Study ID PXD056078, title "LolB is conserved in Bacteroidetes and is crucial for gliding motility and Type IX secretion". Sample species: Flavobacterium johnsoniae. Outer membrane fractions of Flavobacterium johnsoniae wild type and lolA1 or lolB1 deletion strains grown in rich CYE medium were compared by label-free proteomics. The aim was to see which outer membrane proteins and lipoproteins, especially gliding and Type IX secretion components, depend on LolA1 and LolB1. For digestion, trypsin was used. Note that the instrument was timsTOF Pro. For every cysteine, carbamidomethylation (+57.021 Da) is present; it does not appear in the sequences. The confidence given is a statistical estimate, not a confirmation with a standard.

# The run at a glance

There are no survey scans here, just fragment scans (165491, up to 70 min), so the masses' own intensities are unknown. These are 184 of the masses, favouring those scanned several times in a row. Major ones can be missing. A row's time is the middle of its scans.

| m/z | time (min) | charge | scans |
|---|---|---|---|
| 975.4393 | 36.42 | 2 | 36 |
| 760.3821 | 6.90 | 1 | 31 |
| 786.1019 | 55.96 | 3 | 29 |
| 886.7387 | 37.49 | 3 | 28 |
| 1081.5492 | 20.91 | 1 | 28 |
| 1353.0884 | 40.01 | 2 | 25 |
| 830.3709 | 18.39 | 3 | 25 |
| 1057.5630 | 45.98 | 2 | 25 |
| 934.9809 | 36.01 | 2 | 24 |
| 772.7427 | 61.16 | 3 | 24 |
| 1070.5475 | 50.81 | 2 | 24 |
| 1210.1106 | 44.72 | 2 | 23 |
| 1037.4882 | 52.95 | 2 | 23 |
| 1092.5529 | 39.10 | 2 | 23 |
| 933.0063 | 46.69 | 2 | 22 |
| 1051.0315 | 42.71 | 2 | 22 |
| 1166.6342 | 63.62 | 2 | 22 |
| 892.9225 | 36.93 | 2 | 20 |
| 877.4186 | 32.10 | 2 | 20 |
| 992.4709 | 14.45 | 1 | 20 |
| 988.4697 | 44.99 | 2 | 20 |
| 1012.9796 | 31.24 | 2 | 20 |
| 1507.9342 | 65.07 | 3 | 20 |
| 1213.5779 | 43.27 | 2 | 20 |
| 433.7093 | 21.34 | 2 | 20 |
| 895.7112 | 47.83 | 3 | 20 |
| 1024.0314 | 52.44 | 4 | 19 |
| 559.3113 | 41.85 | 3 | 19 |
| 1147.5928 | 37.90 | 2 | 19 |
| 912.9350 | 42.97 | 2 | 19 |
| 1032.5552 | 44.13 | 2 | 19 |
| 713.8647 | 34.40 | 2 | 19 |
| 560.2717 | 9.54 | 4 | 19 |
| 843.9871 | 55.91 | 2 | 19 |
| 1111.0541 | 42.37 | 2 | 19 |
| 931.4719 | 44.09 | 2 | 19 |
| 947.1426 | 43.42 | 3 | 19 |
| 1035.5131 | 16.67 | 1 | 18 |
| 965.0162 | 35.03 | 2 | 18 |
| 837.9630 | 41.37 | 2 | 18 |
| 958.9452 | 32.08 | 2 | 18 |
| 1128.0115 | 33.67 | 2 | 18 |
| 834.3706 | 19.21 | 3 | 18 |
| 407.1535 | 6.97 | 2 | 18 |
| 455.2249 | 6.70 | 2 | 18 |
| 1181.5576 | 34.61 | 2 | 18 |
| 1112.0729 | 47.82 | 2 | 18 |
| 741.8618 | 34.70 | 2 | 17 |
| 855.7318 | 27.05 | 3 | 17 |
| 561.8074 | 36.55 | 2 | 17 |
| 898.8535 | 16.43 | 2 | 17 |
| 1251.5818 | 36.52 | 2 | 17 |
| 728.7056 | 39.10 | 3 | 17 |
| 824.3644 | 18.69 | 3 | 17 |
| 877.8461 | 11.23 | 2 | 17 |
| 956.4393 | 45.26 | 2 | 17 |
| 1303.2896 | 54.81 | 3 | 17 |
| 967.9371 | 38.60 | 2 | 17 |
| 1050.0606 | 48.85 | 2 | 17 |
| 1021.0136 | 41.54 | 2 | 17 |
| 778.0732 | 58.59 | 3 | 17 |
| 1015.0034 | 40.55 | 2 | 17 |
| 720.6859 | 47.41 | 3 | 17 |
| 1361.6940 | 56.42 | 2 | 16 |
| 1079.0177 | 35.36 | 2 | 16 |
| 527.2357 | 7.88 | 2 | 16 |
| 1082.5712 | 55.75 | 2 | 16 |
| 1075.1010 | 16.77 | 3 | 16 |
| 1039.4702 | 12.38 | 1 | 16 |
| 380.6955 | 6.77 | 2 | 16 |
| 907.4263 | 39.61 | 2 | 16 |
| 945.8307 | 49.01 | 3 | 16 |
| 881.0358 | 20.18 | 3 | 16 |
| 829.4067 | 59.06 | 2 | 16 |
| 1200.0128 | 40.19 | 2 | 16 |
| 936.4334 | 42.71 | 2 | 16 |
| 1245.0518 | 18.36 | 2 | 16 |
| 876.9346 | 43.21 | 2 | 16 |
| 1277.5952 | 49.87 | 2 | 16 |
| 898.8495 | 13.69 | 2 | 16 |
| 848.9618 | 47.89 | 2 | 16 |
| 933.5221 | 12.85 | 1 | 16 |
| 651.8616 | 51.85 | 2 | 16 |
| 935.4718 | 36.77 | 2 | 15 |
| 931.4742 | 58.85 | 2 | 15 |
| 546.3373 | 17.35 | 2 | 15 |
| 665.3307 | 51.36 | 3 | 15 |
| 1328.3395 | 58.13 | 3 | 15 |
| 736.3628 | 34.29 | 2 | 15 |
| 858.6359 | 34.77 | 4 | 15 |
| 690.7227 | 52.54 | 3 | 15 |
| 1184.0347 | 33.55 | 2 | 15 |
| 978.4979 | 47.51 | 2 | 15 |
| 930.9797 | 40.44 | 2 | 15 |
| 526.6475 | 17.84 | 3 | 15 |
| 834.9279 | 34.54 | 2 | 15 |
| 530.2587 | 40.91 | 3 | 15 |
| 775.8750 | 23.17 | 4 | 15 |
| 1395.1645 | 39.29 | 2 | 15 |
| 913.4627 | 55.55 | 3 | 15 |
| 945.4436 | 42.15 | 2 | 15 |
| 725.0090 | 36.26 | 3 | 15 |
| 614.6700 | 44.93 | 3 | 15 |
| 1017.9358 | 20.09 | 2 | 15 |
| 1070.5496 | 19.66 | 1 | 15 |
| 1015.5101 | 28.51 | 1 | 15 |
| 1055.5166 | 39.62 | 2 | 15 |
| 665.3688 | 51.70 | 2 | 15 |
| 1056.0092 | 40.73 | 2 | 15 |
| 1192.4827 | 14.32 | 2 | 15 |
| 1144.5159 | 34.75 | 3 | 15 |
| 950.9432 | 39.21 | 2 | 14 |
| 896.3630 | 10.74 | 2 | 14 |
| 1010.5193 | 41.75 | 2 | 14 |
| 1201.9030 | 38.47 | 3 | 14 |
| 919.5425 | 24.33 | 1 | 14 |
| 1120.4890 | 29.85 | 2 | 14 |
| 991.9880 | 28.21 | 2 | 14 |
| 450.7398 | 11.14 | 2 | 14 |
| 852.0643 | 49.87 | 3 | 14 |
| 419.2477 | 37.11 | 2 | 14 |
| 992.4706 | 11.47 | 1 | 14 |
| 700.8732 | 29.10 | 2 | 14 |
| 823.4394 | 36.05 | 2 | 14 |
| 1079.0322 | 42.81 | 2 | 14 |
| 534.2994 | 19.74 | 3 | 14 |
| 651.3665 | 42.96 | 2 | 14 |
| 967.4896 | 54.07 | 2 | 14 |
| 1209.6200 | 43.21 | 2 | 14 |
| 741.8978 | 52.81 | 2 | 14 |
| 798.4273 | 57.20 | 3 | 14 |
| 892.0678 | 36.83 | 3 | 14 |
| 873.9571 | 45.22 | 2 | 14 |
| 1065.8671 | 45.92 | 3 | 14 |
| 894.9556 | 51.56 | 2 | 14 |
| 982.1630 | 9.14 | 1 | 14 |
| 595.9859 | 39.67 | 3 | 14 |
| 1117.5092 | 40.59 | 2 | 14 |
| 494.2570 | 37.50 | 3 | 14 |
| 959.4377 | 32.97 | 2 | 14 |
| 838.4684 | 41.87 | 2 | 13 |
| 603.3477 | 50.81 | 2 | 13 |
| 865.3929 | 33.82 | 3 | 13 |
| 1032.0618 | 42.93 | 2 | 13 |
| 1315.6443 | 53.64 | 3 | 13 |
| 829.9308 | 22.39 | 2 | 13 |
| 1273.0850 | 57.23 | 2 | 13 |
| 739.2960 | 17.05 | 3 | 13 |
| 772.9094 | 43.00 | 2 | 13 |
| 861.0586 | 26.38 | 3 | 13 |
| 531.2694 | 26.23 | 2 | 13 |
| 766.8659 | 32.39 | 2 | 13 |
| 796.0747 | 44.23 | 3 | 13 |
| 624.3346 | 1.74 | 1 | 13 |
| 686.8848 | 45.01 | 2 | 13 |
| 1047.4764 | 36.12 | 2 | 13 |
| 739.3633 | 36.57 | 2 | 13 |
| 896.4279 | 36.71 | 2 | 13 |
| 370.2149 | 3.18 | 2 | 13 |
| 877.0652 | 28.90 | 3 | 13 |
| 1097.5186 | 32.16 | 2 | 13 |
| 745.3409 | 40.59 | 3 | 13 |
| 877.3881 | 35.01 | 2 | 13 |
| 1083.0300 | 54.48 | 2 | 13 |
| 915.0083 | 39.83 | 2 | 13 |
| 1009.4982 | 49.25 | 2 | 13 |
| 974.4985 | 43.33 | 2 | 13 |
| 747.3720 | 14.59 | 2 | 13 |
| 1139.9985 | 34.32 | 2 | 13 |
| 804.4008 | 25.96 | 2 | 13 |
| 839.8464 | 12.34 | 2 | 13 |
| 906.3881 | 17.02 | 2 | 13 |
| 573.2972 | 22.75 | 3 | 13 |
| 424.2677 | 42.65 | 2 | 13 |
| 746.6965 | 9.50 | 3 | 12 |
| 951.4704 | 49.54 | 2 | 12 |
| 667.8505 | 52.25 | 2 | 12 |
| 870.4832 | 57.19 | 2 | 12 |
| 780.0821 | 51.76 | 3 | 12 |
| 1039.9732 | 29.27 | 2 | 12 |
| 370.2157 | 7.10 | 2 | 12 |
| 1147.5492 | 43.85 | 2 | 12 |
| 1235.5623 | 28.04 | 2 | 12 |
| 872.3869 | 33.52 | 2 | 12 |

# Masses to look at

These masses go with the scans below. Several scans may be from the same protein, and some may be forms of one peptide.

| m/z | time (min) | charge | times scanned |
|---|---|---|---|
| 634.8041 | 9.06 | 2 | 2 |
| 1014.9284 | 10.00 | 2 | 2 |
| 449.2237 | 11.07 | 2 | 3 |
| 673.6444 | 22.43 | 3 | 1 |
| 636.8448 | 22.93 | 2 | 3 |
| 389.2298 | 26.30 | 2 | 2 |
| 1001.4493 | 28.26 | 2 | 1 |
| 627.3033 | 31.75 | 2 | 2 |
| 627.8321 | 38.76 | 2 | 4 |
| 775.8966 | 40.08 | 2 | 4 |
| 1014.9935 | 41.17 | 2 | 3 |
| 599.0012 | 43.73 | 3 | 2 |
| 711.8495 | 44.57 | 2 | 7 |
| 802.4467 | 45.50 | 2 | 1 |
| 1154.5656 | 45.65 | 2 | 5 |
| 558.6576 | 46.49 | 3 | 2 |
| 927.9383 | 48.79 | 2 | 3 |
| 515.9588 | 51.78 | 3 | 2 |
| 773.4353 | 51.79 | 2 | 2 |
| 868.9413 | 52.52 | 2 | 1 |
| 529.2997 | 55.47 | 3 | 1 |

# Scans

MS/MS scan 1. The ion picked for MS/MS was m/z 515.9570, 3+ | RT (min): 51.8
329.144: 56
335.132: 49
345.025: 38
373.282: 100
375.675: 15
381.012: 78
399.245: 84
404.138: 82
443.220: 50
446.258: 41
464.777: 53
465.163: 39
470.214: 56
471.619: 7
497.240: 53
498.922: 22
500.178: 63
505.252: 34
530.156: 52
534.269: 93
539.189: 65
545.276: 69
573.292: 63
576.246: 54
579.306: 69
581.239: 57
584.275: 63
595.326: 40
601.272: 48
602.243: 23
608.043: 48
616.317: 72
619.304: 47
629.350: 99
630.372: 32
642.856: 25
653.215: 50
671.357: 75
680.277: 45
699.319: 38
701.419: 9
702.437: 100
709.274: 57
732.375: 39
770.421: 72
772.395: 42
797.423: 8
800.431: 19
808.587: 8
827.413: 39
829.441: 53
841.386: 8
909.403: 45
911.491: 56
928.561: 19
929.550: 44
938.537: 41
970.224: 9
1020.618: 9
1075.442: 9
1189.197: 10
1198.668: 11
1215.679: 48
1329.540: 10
Top candidate: GAVNYINLAQEIIK
Match probability: 90%
Ions assigned: 373.282 y3 | 630.372 y5 | 701.419 y6 | 928.561 y8 | 464.777 y8^2 | 732.375 b7 | 399.245 y7-17^2

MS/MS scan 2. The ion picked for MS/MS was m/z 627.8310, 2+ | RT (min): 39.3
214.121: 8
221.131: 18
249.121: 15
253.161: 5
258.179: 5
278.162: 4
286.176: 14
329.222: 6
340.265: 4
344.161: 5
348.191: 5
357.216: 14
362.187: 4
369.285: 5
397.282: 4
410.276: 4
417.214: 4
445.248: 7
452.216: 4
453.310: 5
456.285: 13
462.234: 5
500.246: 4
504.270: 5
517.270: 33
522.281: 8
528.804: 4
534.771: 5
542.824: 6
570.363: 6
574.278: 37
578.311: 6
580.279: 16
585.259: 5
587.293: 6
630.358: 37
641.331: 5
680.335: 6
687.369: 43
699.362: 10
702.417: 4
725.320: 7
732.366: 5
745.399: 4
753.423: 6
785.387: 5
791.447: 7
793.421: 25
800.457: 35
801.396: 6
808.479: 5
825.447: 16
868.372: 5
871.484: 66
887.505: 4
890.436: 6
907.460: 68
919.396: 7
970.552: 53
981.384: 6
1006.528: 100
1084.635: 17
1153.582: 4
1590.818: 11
Top candidate: TFVNYINDIR
Match probability: 99%
Ions assigned: 517.270 y4 | 630.358 y5 | 793.421 y6 | 907.460 y7 | 1006.528 y8 | 1153.582 y9 | 249.121 b2 | 348.191 b3 | 462.234 b4 | 500.246 y4-17 | 890.436 y7-17 | 221.131 a2

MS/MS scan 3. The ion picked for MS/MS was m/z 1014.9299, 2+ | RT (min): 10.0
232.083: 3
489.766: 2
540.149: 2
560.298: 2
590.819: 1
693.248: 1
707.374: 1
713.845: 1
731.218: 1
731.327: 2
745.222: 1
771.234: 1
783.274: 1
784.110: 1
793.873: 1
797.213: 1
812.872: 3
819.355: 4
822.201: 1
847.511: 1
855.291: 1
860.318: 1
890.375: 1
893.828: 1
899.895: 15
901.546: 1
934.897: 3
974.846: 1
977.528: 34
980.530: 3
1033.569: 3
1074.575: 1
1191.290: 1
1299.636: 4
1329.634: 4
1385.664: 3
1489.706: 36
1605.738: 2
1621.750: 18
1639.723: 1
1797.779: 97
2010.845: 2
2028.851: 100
Top candidate: unassigned

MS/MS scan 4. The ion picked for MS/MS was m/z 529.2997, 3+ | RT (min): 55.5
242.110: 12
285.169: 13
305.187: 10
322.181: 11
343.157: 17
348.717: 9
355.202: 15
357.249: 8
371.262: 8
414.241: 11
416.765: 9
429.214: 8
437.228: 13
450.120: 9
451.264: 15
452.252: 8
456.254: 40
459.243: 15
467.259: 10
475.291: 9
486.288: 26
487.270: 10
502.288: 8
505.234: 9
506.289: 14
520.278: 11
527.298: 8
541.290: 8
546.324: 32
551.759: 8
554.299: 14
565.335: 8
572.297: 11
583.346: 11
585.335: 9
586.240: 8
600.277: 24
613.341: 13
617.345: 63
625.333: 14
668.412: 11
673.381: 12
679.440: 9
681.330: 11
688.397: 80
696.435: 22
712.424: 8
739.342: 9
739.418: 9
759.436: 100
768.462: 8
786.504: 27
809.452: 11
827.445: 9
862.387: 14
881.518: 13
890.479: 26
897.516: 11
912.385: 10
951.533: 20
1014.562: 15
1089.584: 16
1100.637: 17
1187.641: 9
Top candidate: TLLASPIMAAAAAVTGK
Match probability: 90%
Ions assigned: 305.187 y3 | 475.291 y5 | 546.324 y6 | 688.397 y8 | 759.436 y9 | 890.479 y10 | 502.288 y11^2 | 1187.641 y13 | 486.288 b5 | 583.346 b6 | 696.435 b7 | 437.228 y10-17^2 | 565.335 b6-18 | 809.452 b8-18 | 951.533 b10-18 | 429.214 int SPIM

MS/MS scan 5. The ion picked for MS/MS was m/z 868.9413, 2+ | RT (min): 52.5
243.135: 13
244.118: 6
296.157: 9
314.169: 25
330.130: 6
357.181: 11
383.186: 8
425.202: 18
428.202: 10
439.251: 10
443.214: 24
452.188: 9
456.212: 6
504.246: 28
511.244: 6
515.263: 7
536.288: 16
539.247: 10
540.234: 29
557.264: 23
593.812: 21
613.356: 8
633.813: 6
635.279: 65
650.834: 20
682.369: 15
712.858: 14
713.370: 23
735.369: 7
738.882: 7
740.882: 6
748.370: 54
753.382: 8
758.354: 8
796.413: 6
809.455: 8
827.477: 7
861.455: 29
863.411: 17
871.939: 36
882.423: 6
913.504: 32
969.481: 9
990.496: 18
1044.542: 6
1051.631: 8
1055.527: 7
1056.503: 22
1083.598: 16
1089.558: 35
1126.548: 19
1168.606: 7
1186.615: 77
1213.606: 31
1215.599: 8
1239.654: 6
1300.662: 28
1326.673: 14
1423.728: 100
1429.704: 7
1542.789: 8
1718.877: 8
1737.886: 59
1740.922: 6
Top candidate: EIAPLSAGDSFLVFDR
Match probability: 99%
Ions assigned: 536.288 y4 | 1055.527 y9 | 1126.548 y10 | 1213.606 y11 | 1326.673 y12 | 1423.728 y13 | 243.135 b2 | 314.169 b3 | 682.369 b7 | 1300.662 b13 | 738.882 y14-18^2 | 296.157 b3-18

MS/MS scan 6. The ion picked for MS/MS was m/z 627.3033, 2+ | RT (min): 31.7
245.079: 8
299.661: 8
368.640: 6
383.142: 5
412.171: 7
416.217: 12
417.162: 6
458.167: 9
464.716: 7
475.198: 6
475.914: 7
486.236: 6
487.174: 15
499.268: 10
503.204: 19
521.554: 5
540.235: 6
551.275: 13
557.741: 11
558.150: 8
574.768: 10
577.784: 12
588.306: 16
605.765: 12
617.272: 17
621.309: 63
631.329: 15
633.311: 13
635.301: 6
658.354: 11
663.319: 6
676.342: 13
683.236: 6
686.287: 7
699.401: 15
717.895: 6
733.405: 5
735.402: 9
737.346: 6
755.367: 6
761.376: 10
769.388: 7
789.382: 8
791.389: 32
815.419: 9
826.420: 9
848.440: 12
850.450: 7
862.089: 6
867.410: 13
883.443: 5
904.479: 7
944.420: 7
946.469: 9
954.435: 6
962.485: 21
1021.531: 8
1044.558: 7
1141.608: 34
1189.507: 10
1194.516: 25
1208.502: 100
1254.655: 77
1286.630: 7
Top candidate: SGFNNIANFNR
Match probability: 90%
Ions assigned: 621.309 y5 | 848.440 y7 | 962.485 y8 | 633.311 b6 | 416.217 y7-17^2

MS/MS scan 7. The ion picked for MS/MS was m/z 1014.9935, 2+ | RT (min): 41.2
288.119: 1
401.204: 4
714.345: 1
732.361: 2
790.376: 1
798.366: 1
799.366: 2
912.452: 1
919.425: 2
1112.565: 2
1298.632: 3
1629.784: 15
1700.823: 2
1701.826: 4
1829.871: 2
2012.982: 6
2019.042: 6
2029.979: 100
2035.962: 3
Top candidate: LSEAPSFGESIINYDATSK
Match probability: 60%
Ions assigned: 798.366 y7 | 401.204 b4 | 732.361 b7 | 714.345 b7-18

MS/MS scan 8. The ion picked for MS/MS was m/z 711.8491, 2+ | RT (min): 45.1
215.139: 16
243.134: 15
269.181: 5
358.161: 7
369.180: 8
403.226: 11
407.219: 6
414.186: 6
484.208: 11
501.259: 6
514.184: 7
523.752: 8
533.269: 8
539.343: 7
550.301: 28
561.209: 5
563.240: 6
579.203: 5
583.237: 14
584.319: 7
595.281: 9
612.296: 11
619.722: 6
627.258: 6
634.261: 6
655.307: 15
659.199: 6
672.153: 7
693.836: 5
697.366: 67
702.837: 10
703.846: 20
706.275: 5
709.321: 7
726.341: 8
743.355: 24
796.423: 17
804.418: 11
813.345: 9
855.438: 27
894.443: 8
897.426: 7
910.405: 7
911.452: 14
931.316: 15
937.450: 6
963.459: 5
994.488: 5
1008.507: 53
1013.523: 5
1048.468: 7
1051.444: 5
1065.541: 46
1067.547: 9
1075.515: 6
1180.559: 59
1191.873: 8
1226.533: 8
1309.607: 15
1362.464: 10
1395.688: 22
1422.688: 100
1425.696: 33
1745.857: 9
Top candidate: IEDGPDVFFIDR
Match probability: 99%
Ions assigned: 403.226 y3 | 550.301 y4 | 697.366 y5 | 796.423 y6 | 911.452 y7 | 1008.507 y8 | 1065.541 y9 | 533.269 y9^2 | 1180.559 y10 | 1309.607 y11 | 655.307 y11^2 | 243.134 b2 | 358.161 b3 | 627.258 b6 | 726.341 b7 | 894.443 y7-17 | 215.139 a2 | 702.837 prec-18^2 | 1422.688 prec

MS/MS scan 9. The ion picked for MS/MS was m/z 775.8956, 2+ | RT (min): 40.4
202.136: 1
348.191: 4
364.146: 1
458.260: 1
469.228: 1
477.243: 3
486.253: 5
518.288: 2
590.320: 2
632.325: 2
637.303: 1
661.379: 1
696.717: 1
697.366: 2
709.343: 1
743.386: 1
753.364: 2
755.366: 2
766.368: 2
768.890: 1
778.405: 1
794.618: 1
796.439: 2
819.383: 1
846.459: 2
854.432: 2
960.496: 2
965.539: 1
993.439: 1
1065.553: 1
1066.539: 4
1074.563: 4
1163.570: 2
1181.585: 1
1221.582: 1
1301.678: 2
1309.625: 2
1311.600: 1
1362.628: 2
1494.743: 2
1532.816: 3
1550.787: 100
Relative to scan 8, this peptide measures about 128.09 Da heavier. Shared peaks include that scan's y5, y6, y9 and y11. Moved by the same mass: scan 8's b3 to 486.253 (b4 here), b6 to 755.366 (b7 here), b7 to 854.432 (b8 here).
Top candidate: KIEDGPDVFFIDR
Match probability: 90%
Ions assigned: 697.366 y5 | 796.439 y6 | 1065.553 y9 | 1309.625 y11 | 486.253 b4 | 755.366 b7 | 854.432 b8 | 469.228 b4-17 | 1550.787 prec

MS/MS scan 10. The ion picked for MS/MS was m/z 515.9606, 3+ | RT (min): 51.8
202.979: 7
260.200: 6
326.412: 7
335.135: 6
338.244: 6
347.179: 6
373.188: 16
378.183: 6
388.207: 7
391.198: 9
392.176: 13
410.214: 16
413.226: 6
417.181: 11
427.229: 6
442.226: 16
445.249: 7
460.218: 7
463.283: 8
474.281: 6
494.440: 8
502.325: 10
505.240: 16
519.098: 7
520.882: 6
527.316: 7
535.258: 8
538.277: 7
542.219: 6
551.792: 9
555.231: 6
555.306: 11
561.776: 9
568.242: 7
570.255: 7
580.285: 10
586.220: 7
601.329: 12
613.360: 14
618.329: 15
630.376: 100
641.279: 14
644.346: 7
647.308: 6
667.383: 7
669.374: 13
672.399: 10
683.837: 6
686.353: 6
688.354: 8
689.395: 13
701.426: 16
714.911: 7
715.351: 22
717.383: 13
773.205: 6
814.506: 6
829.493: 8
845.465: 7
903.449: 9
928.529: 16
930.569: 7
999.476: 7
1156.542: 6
Top candidate: GAVNYINLAQEIIK
Match probability: 99%
Ions assigned: 260.200 y2 | 502.325 y4 | 630.376 y5 | 701.426 y6 | 814.506 y7 | 928.529 y8 | 505.240 b5 | 618.329 b6 | 845.465 b8 | 613.360 y5-17 | 715.351 b7-17 | 1156.542 b11-17 | 391.198 int NYI | 427.229 int NLAQ

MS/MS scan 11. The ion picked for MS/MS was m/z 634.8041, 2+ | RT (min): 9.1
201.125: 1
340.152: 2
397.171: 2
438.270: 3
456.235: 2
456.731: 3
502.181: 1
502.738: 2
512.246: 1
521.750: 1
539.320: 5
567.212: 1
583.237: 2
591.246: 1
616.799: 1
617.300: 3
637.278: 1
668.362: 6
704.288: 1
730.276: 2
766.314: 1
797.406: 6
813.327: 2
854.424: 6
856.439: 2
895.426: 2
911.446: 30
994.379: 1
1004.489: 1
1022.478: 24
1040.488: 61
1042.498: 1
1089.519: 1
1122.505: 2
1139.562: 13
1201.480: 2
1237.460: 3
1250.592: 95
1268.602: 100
Top candidate: EVEGGEETYKK
Match probability: 99%
Ions assigned: 438.270 y3 | 539.320 y4 | 668.362 y5 | 797.406 y6 | 854.424 y7 | 911.446 y8 | 456.235 y8^2 | 1040.488 y9 | 1139.562 y10 | 1122.505 b10 | 1022.478 y9-18 | 340.152 b3-18 | 397.171 b4-18 | 583.237 b6-18 | 813.327 b8-18 | 201.125 a2 | 1268.602 prec

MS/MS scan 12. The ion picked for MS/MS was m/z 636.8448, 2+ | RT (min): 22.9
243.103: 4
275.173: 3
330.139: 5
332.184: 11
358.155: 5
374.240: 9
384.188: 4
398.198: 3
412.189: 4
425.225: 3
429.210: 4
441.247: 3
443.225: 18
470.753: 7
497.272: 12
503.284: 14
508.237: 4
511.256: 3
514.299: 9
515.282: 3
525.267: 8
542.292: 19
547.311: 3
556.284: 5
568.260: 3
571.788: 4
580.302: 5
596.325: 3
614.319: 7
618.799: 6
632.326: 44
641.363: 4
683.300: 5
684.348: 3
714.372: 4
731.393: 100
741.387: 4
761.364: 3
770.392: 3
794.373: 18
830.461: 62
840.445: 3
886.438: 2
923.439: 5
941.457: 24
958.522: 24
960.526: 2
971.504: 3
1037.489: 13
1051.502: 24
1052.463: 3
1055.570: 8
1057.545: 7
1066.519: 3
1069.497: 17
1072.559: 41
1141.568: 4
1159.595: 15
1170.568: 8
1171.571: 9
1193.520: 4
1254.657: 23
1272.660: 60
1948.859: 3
Top candidate: LSNQVVEEVQK
Match probability: 99%
Ions assigned: 275.173 y2 | 374.240 y3 | 503.284 y4 | 632.326 y5 | 731.393 y6 | 830.461 y7 | 958.522 y8 | 1072.559 y9 | 1159.595 y10 | 580.302 y10^2 | 443.225 b4 | 542.292 b5 | 641.363 b6 | 614.319 y5-18 | 714.372 y6-17 | 571.788 y10-17^2 | 525.267 b5-17 | 514.299 a5 | 330.139 int SNQ | 429.210 int SNQV | 441.247 int NQVV

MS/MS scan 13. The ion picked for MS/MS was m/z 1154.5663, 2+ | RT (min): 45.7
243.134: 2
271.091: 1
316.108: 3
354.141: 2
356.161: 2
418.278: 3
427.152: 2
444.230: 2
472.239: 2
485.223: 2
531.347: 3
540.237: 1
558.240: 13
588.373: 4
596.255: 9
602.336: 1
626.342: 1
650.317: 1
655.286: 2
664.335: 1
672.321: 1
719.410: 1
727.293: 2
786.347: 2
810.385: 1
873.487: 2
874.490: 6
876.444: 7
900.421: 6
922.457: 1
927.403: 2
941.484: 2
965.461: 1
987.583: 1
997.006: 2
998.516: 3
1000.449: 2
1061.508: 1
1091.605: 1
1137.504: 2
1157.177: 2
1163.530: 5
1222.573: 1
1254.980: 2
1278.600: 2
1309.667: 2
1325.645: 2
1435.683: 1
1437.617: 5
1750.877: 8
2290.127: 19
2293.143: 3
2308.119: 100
Top candidate: AEDIEPMITYGTNPGMGIGITK
Match probability: 90%
Ions assigned: 531.347 y5 | 588.373 y6 | 719.410 y7 | 873.487 y9 | 1750.877 y17 | 997.006 y19^2 | 316.108 b3 | 558.240 b5 | 655.286 b6 | 786.347 b7 | 1000.449 b9 | 1163.530 b10 | 540.237 b5-18 | 2308.119 prec

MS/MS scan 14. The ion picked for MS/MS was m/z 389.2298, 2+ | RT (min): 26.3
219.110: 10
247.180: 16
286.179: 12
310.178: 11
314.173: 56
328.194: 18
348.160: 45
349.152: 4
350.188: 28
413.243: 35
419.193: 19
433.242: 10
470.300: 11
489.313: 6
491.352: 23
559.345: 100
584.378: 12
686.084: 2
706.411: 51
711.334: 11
Top candidate: AFAEIVK
Match probability: 90%
Ions assigned: 559.345 y5 | 706.411 y6 | 219.110 b2 | 419.193 b4 | 470.300 y4-18 | 314.173 int AEI

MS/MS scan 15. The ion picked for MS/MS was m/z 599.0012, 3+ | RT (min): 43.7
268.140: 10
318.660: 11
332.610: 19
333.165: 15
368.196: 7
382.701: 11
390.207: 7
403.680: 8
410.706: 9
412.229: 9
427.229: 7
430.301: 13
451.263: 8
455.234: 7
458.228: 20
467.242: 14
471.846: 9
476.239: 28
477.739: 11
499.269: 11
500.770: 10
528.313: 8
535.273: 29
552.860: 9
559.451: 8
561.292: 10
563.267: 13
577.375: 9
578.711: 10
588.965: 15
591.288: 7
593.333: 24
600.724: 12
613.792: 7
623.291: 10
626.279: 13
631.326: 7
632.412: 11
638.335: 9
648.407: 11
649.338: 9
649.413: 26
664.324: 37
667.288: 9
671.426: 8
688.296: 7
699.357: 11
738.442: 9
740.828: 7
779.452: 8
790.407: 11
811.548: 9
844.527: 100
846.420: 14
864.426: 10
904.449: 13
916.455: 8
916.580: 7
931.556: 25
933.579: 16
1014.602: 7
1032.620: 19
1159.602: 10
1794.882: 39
Top candidate: HFIHEVTSPVAFLGLK
Match probability: 99%
Ions assigned: 430.301 y4 | 577.375 y5 | 648.407 y6 | 844.527 y8 | 931.556 y9 | 1032.620 y10 | 535.273 b4 | 268.140 b4^2 | 664.324 b5 | 864.426 b7 | 476.239 b8^2 | 1014.602 y10-18 | 846.420 b7-18 | 593.333 prec-17^3 | 528.313 int PVAFL

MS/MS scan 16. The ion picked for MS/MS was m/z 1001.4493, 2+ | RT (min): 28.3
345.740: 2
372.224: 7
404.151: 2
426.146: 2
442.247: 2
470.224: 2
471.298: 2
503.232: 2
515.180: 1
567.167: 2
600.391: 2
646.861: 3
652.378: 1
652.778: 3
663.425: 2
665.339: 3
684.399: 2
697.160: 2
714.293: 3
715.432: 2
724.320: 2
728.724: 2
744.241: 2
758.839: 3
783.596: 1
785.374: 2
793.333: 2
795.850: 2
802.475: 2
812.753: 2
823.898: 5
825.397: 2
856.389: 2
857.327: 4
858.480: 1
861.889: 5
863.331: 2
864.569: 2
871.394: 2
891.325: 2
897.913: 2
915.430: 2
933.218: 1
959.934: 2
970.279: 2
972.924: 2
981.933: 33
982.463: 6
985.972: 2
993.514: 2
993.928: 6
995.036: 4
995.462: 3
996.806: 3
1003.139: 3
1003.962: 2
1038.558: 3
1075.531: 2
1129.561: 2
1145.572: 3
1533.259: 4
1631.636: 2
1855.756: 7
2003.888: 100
Top candidate: [Gln->pyro-Glu]-QPGCSACLAMNDDKVPAGK
Match probability: 90%
Ions assigned: 372.224 y4 | 471.298 y5 | 1145.572 y11 | 426.146 b4 | 744.241 b7 | 857.327 b8 | 1855.756 b18

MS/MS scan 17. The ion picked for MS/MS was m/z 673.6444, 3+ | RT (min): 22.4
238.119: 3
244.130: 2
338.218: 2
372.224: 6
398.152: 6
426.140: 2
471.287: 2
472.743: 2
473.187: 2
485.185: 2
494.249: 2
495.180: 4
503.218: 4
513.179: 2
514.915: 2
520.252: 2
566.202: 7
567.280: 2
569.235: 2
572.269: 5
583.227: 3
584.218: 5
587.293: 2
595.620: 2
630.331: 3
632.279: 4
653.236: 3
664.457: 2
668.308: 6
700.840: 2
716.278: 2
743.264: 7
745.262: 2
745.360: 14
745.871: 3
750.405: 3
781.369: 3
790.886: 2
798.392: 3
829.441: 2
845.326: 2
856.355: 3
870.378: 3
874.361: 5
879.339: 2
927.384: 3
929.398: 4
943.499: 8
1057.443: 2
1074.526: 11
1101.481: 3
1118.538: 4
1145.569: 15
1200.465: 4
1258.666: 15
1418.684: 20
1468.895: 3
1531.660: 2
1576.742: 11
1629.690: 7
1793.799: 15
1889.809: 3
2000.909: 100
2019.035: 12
Compared with scan 16, this peptide measures about 17.03 Da heavier. The peaks in common include that scan's y4, y5 and y11. Moved by the same mass: scan 16's b8 to 874.361.
Top candidate: QPGCSACLAMNDDKVPAGK
Match probability: 99%
Ions assigned: 372.224 y4 | 471.287 y5 | 829.441 y8 | 943.499 y9 | 1074.526 y10 | 1145.569 y11 | 1258.666 y12 | 1418.684 y13 | 745.360 y14^2 | 1576.742 y15 | 1793.799 y17 | 874.361 b8 | 700.840 y13-18^2 | 426.140 b4-17 | 513.179 b5-17 | 583.227 b6-18 | 584.218 b6-17 | 743.264 b7-18 | 856.355 b8-18 | 927.384 b9-18 | 1629.690 b15-18 | 244.130 int DK

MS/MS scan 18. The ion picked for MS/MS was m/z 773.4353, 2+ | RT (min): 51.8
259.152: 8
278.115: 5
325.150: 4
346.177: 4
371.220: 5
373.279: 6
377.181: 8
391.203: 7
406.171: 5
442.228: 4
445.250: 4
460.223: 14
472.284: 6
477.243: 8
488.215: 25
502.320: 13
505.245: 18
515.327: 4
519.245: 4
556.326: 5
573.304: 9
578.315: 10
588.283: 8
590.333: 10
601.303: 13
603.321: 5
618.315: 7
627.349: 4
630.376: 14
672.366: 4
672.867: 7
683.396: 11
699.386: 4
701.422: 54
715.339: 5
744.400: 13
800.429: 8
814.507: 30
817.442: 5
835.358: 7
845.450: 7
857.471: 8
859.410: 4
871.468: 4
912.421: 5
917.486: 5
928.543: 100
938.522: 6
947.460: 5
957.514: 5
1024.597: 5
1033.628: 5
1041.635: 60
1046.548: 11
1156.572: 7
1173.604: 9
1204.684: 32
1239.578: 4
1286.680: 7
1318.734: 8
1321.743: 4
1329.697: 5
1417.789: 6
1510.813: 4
Same neutral mass as scan 10, at another charge and at about the same time. Recurring here: that scan's b5, b6, b8, y4, y5, y6, y7 and y8.
Top candidate: GAVNYINLAQEIIK
Match probability: 99%
Ions assigned: 373.279 y3 | 502.320 y4 | 630.376 y5 | 701.422 y6 | 814.507 y7 | 928.543 y8 | 1041.635 y9 | 1204.684 y10 | 1318.734 y11 | 1417.789 y12 | 505.245 b5 | 618.315 b6 | 845.450 b8 | 1173.604 b11 | 1286.680 b12 | 683.396 y6-18 | 1024.597 y9-17 | 325.150 b4-17 | 488.215 b5-17 | 601.303 b6-17 | 715.339 b7-17 | 1156.572 b11-17 | 477.243 a5 | 590.333 a6 | 278.115 int NY | 377.181 int VNY | 442.228 int LAQE

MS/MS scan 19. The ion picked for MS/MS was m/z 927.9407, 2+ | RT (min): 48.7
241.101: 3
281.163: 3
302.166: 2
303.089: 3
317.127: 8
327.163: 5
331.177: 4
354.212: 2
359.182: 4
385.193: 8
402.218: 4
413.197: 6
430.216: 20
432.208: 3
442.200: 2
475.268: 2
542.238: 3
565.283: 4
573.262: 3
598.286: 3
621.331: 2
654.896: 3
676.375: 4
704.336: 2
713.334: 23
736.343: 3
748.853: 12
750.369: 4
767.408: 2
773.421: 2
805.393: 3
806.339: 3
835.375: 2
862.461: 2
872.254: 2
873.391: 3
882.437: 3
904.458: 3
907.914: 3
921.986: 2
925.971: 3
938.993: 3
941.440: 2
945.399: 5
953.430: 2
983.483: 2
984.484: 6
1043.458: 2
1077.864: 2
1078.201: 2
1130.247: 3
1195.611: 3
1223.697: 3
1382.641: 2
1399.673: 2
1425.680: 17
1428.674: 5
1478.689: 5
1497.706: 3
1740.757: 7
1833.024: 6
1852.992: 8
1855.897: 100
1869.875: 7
Top candidate: GGMIAPDQTTFDFLEGR
Match probability: 90%
Ions assigned: 621.331 y5 | 984.484 y8 | 1425.680 y12 | 713.334 y12^2 | 748.853 y13^2 | 805.393 y14^2 | 430.216 b5 | 598.286 y10-18^2 | 704.336 y12-18^2 | 1478.689 y13-18 | 402.218 a5

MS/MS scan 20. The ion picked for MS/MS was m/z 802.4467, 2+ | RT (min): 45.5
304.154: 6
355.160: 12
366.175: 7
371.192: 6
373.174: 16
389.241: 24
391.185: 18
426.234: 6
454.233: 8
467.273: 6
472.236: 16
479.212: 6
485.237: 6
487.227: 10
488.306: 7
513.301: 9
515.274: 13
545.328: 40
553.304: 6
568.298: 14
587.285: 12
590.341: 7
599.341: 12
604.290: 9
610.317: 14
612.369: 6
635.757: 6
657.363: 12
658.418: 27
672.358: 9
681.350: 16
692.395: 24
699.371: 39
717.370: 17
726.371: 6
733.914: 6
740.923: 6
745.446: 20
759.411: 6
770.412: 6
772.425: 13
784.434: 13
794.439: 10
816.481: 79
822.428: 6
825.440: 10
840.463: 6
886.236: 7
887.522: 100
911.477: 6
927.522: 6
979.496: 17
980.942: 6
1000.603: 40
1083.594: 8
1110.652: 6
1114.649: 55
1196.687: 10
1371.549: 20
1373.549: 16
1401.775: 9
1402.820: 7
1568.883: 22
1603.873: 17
Top candidate: TTTSVNLAASLGVLEK
Match probability: 99%
Ions assigned: 389.241 y3 | 488.306 y4 | 545.328 y5 | 658.418 y6 | 745.446 y7 | 816.481 y8 | 887.522 y9 | 1000.603 y10 | 1114.649 y11 | 1401.775 y14 | 304.154 b3 | 391.185 b4 | 604.290 b6 | 717.370 b7 | 1196.687 y12-17 | 692.395 y14-18^2 | 373.174 b4-18 | 472.236 b5-18 | 699.371 b7-18 | 770.412 b8-18

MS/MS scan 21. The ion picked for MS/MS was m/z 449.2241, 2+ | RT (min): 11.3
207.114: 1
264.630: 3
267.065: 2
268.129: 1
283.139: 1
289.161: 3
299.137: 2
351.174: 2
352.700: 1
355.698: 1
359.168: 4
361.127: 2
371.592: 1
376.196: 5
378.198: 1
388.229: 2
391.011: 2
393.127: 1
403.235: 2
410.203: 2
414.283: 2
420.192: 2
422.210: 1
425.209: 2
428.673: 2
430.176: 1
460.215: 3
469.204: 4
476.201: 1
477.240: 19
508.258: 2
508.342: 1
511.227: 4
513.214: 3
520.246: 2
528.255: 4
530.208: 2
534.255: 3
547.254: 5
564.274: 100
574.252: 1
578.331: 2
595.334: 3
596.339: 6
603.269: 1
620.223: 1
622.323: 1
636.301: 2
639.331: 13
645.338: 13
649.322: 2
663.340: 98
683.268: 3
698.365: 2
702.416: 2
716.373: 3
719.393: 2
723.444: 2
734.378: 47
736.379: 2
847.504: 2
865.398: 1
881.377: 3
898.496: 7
Top candidate: YAVSTSNR
Match probability: 99%
Ions assigned: 289.161 y2 | 376.196 y3 | 477.240 y4 | 564.274 y5 | 663.340 y6 | 734.378 y7 | 359.168 y3-17 | 460.215 y4-17 | 716.373 y7-18 | 207.114 a2

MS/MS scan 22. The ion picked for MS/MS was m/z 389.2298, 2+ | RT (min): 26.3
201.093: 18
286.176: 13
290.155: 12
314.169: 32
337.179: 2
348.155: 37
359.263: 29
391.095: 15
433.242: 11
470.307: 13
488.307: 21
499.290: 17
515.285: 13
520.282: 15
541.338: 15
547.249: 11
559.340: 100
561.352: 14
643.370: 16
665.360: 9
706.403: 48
Top candidate: AFAEIVK
Match probability: 99%
Ions assigned: 359.263 y3 | 488.307 y4 | 559.340 y5 | 706.403 y6 | 290.155 b3 | 541.338 y5-18 | 314.169 int AEI | 348.155 int FAE

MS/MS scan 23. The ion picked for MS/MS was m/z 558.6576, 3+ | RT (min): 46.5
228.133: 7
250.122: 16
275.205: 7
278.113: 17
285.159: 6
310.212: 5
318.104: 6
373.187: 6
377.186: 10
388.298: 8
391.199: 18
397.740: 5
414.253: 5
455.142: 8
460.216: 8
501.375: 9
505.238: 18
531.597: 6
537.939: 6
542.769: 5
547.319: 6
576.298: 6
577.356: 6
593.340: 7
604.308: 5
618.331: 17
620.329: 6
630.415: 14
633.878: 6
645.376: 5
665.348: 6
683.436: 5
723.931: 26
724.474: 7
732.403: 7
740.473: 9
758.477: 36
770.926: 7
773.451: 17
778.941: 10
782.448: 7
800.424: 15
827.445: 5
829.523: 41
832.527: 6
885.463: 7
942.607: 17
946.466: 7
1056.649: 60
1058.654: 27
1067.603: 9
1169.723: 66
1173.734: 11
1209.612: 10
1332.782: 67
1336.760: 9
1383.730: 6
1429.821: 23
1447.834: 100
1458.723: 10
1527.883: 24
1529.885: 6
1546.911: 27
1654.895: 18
Against scan 10, the neutral mass is about 128.09 Da heavier. Shared peaks include scan 10's b5 and b6. Shifted by that mass: scan 10's y2 to 388.298 (y3 here), y4 to 630.415 (y5 here), y5 to 758.477 (y6 here), y6 to 829.523 (y7 here), y7 to 942.607 (y8 here).
Top candidate: GAVNYINLAQEIIKK
Match probability: 99%
Ions assigned: 275.205 y2 | 388.298 y3 | 501.375 y4 | 630.415 y5 | 758.477 y6 | 829.523 y7 | 942.607 y8 | 1056.649 y9 | 1169.723 y10 | 1332.782 y11 | 723.931 y12^2 | 773.451 y13^2 | 228.133 b3 | 505.238 b5 | 618.331 b6 | 1527.883 b14 | 740.473 y6-18 | 1429.821 y12-17 | 827.445 b8-18 | 278.113 int NY | 391.199 int NYI

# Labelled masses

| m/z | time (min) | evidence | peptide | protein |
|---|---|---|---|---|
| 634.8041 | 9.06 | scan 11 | EVEGGEETYKK | leuC |
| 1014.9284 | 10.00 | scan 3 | unlabelled | - |
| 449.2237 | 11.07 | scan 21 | YAVSTSNR | leuC |
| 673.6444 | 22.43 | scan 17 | QPGCSACLAMNDDKVPAGK | leuC |
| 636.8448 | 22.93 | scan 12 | LSNQVVEEVQK | Chromosome partitioning protein (A0A1M7DNX8) |
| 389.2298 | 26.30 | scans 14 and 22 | AFAEIVK | leuC |
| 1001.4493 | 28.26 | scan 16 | [Gln->pyro-Glu]-QPGCSACLAMNDDKVPAGK | leuC |
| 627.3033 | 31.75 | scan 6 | SGFNNIANFNR | Transcriptional regulator, AraC family (A0A1M5JGZ3) |
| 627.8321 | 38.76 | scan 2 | TFVNYINDIR | Transcriptional regulator, AraC family (A0A1M5JGZ3) |
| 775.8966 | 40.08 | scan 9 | KIEDGPDVFFIDR | leuC |
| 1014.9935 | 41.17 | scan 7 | LSEAPSFGESIINYDATSK (uncertain) | Chromosome partitioning protein (A0A1M7DNX8), if the peptide is right |
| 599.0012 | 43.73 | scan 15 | HFIHEVTSPVAFLGLK | leuC |
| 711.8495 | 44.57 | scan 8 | IEDGPDVFFIDR | leuC |
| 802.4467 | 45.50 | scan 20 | TTTSVNLAASLGVLEK | Chromosome partitioning protein (A0A1M7DNX8) |
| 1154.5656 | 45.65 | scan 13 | AEDIEPMITYGTNPGMGIGITK | leuC |
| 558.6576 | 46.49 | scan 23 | GAVNYINLAQEIIKK | Chromosome partitioning protein (A0A1M7DNX8) |
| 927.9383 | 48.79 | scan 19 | GGMIAPDQTTFDFLEGR | leuC |
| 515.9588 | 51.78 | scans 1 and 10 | GAVNYINLAQEIIK | Chromosome partitioning protein (A0A1M7DNX8) |
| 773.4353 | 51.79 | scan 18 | GAVNYINLAQEIIK | Chromosome partitioning protein (A0A1M7DNX8) |
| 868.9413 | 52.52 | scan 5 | EIAPLSAGDSFLVFDR | Transcriptional regulator, AraC family (A0A1M5JGZ3) |
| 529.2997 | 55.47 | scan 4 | TLLASPIMAAAAAVTGK | leuC |

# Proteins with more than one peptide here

- Scans 1, 10, 12, 18, 20 and 23: 4 peptides of Chromosome partitioning protein (SAMN05444388_103185, A0A1M7DNX8). These scans cover residues 17-32, 192-202 and 238-252 of its 255 residues. Scan 7 may belong here too.
- Scans 2, 5 and 6: 3 peptides of Transcriptional regulator, AraC family (SAMN05444388_102530, A0A1M5JGZ3). These scans cover residues 43-58, 260-269 and 291-301 of its 325 residues.
- Scans 4, 8, 9, 11, 13, 14, 15, 16, 17, 19, 21 and 22: 10 peptides of 3-isopropylmalate dehydratase large subunit (leuC, A5FKC6). These scans cover residues 17-45, 230-246, 281-302, 309-319, 355-361, 402-428 and 440-456 of its 464 residues.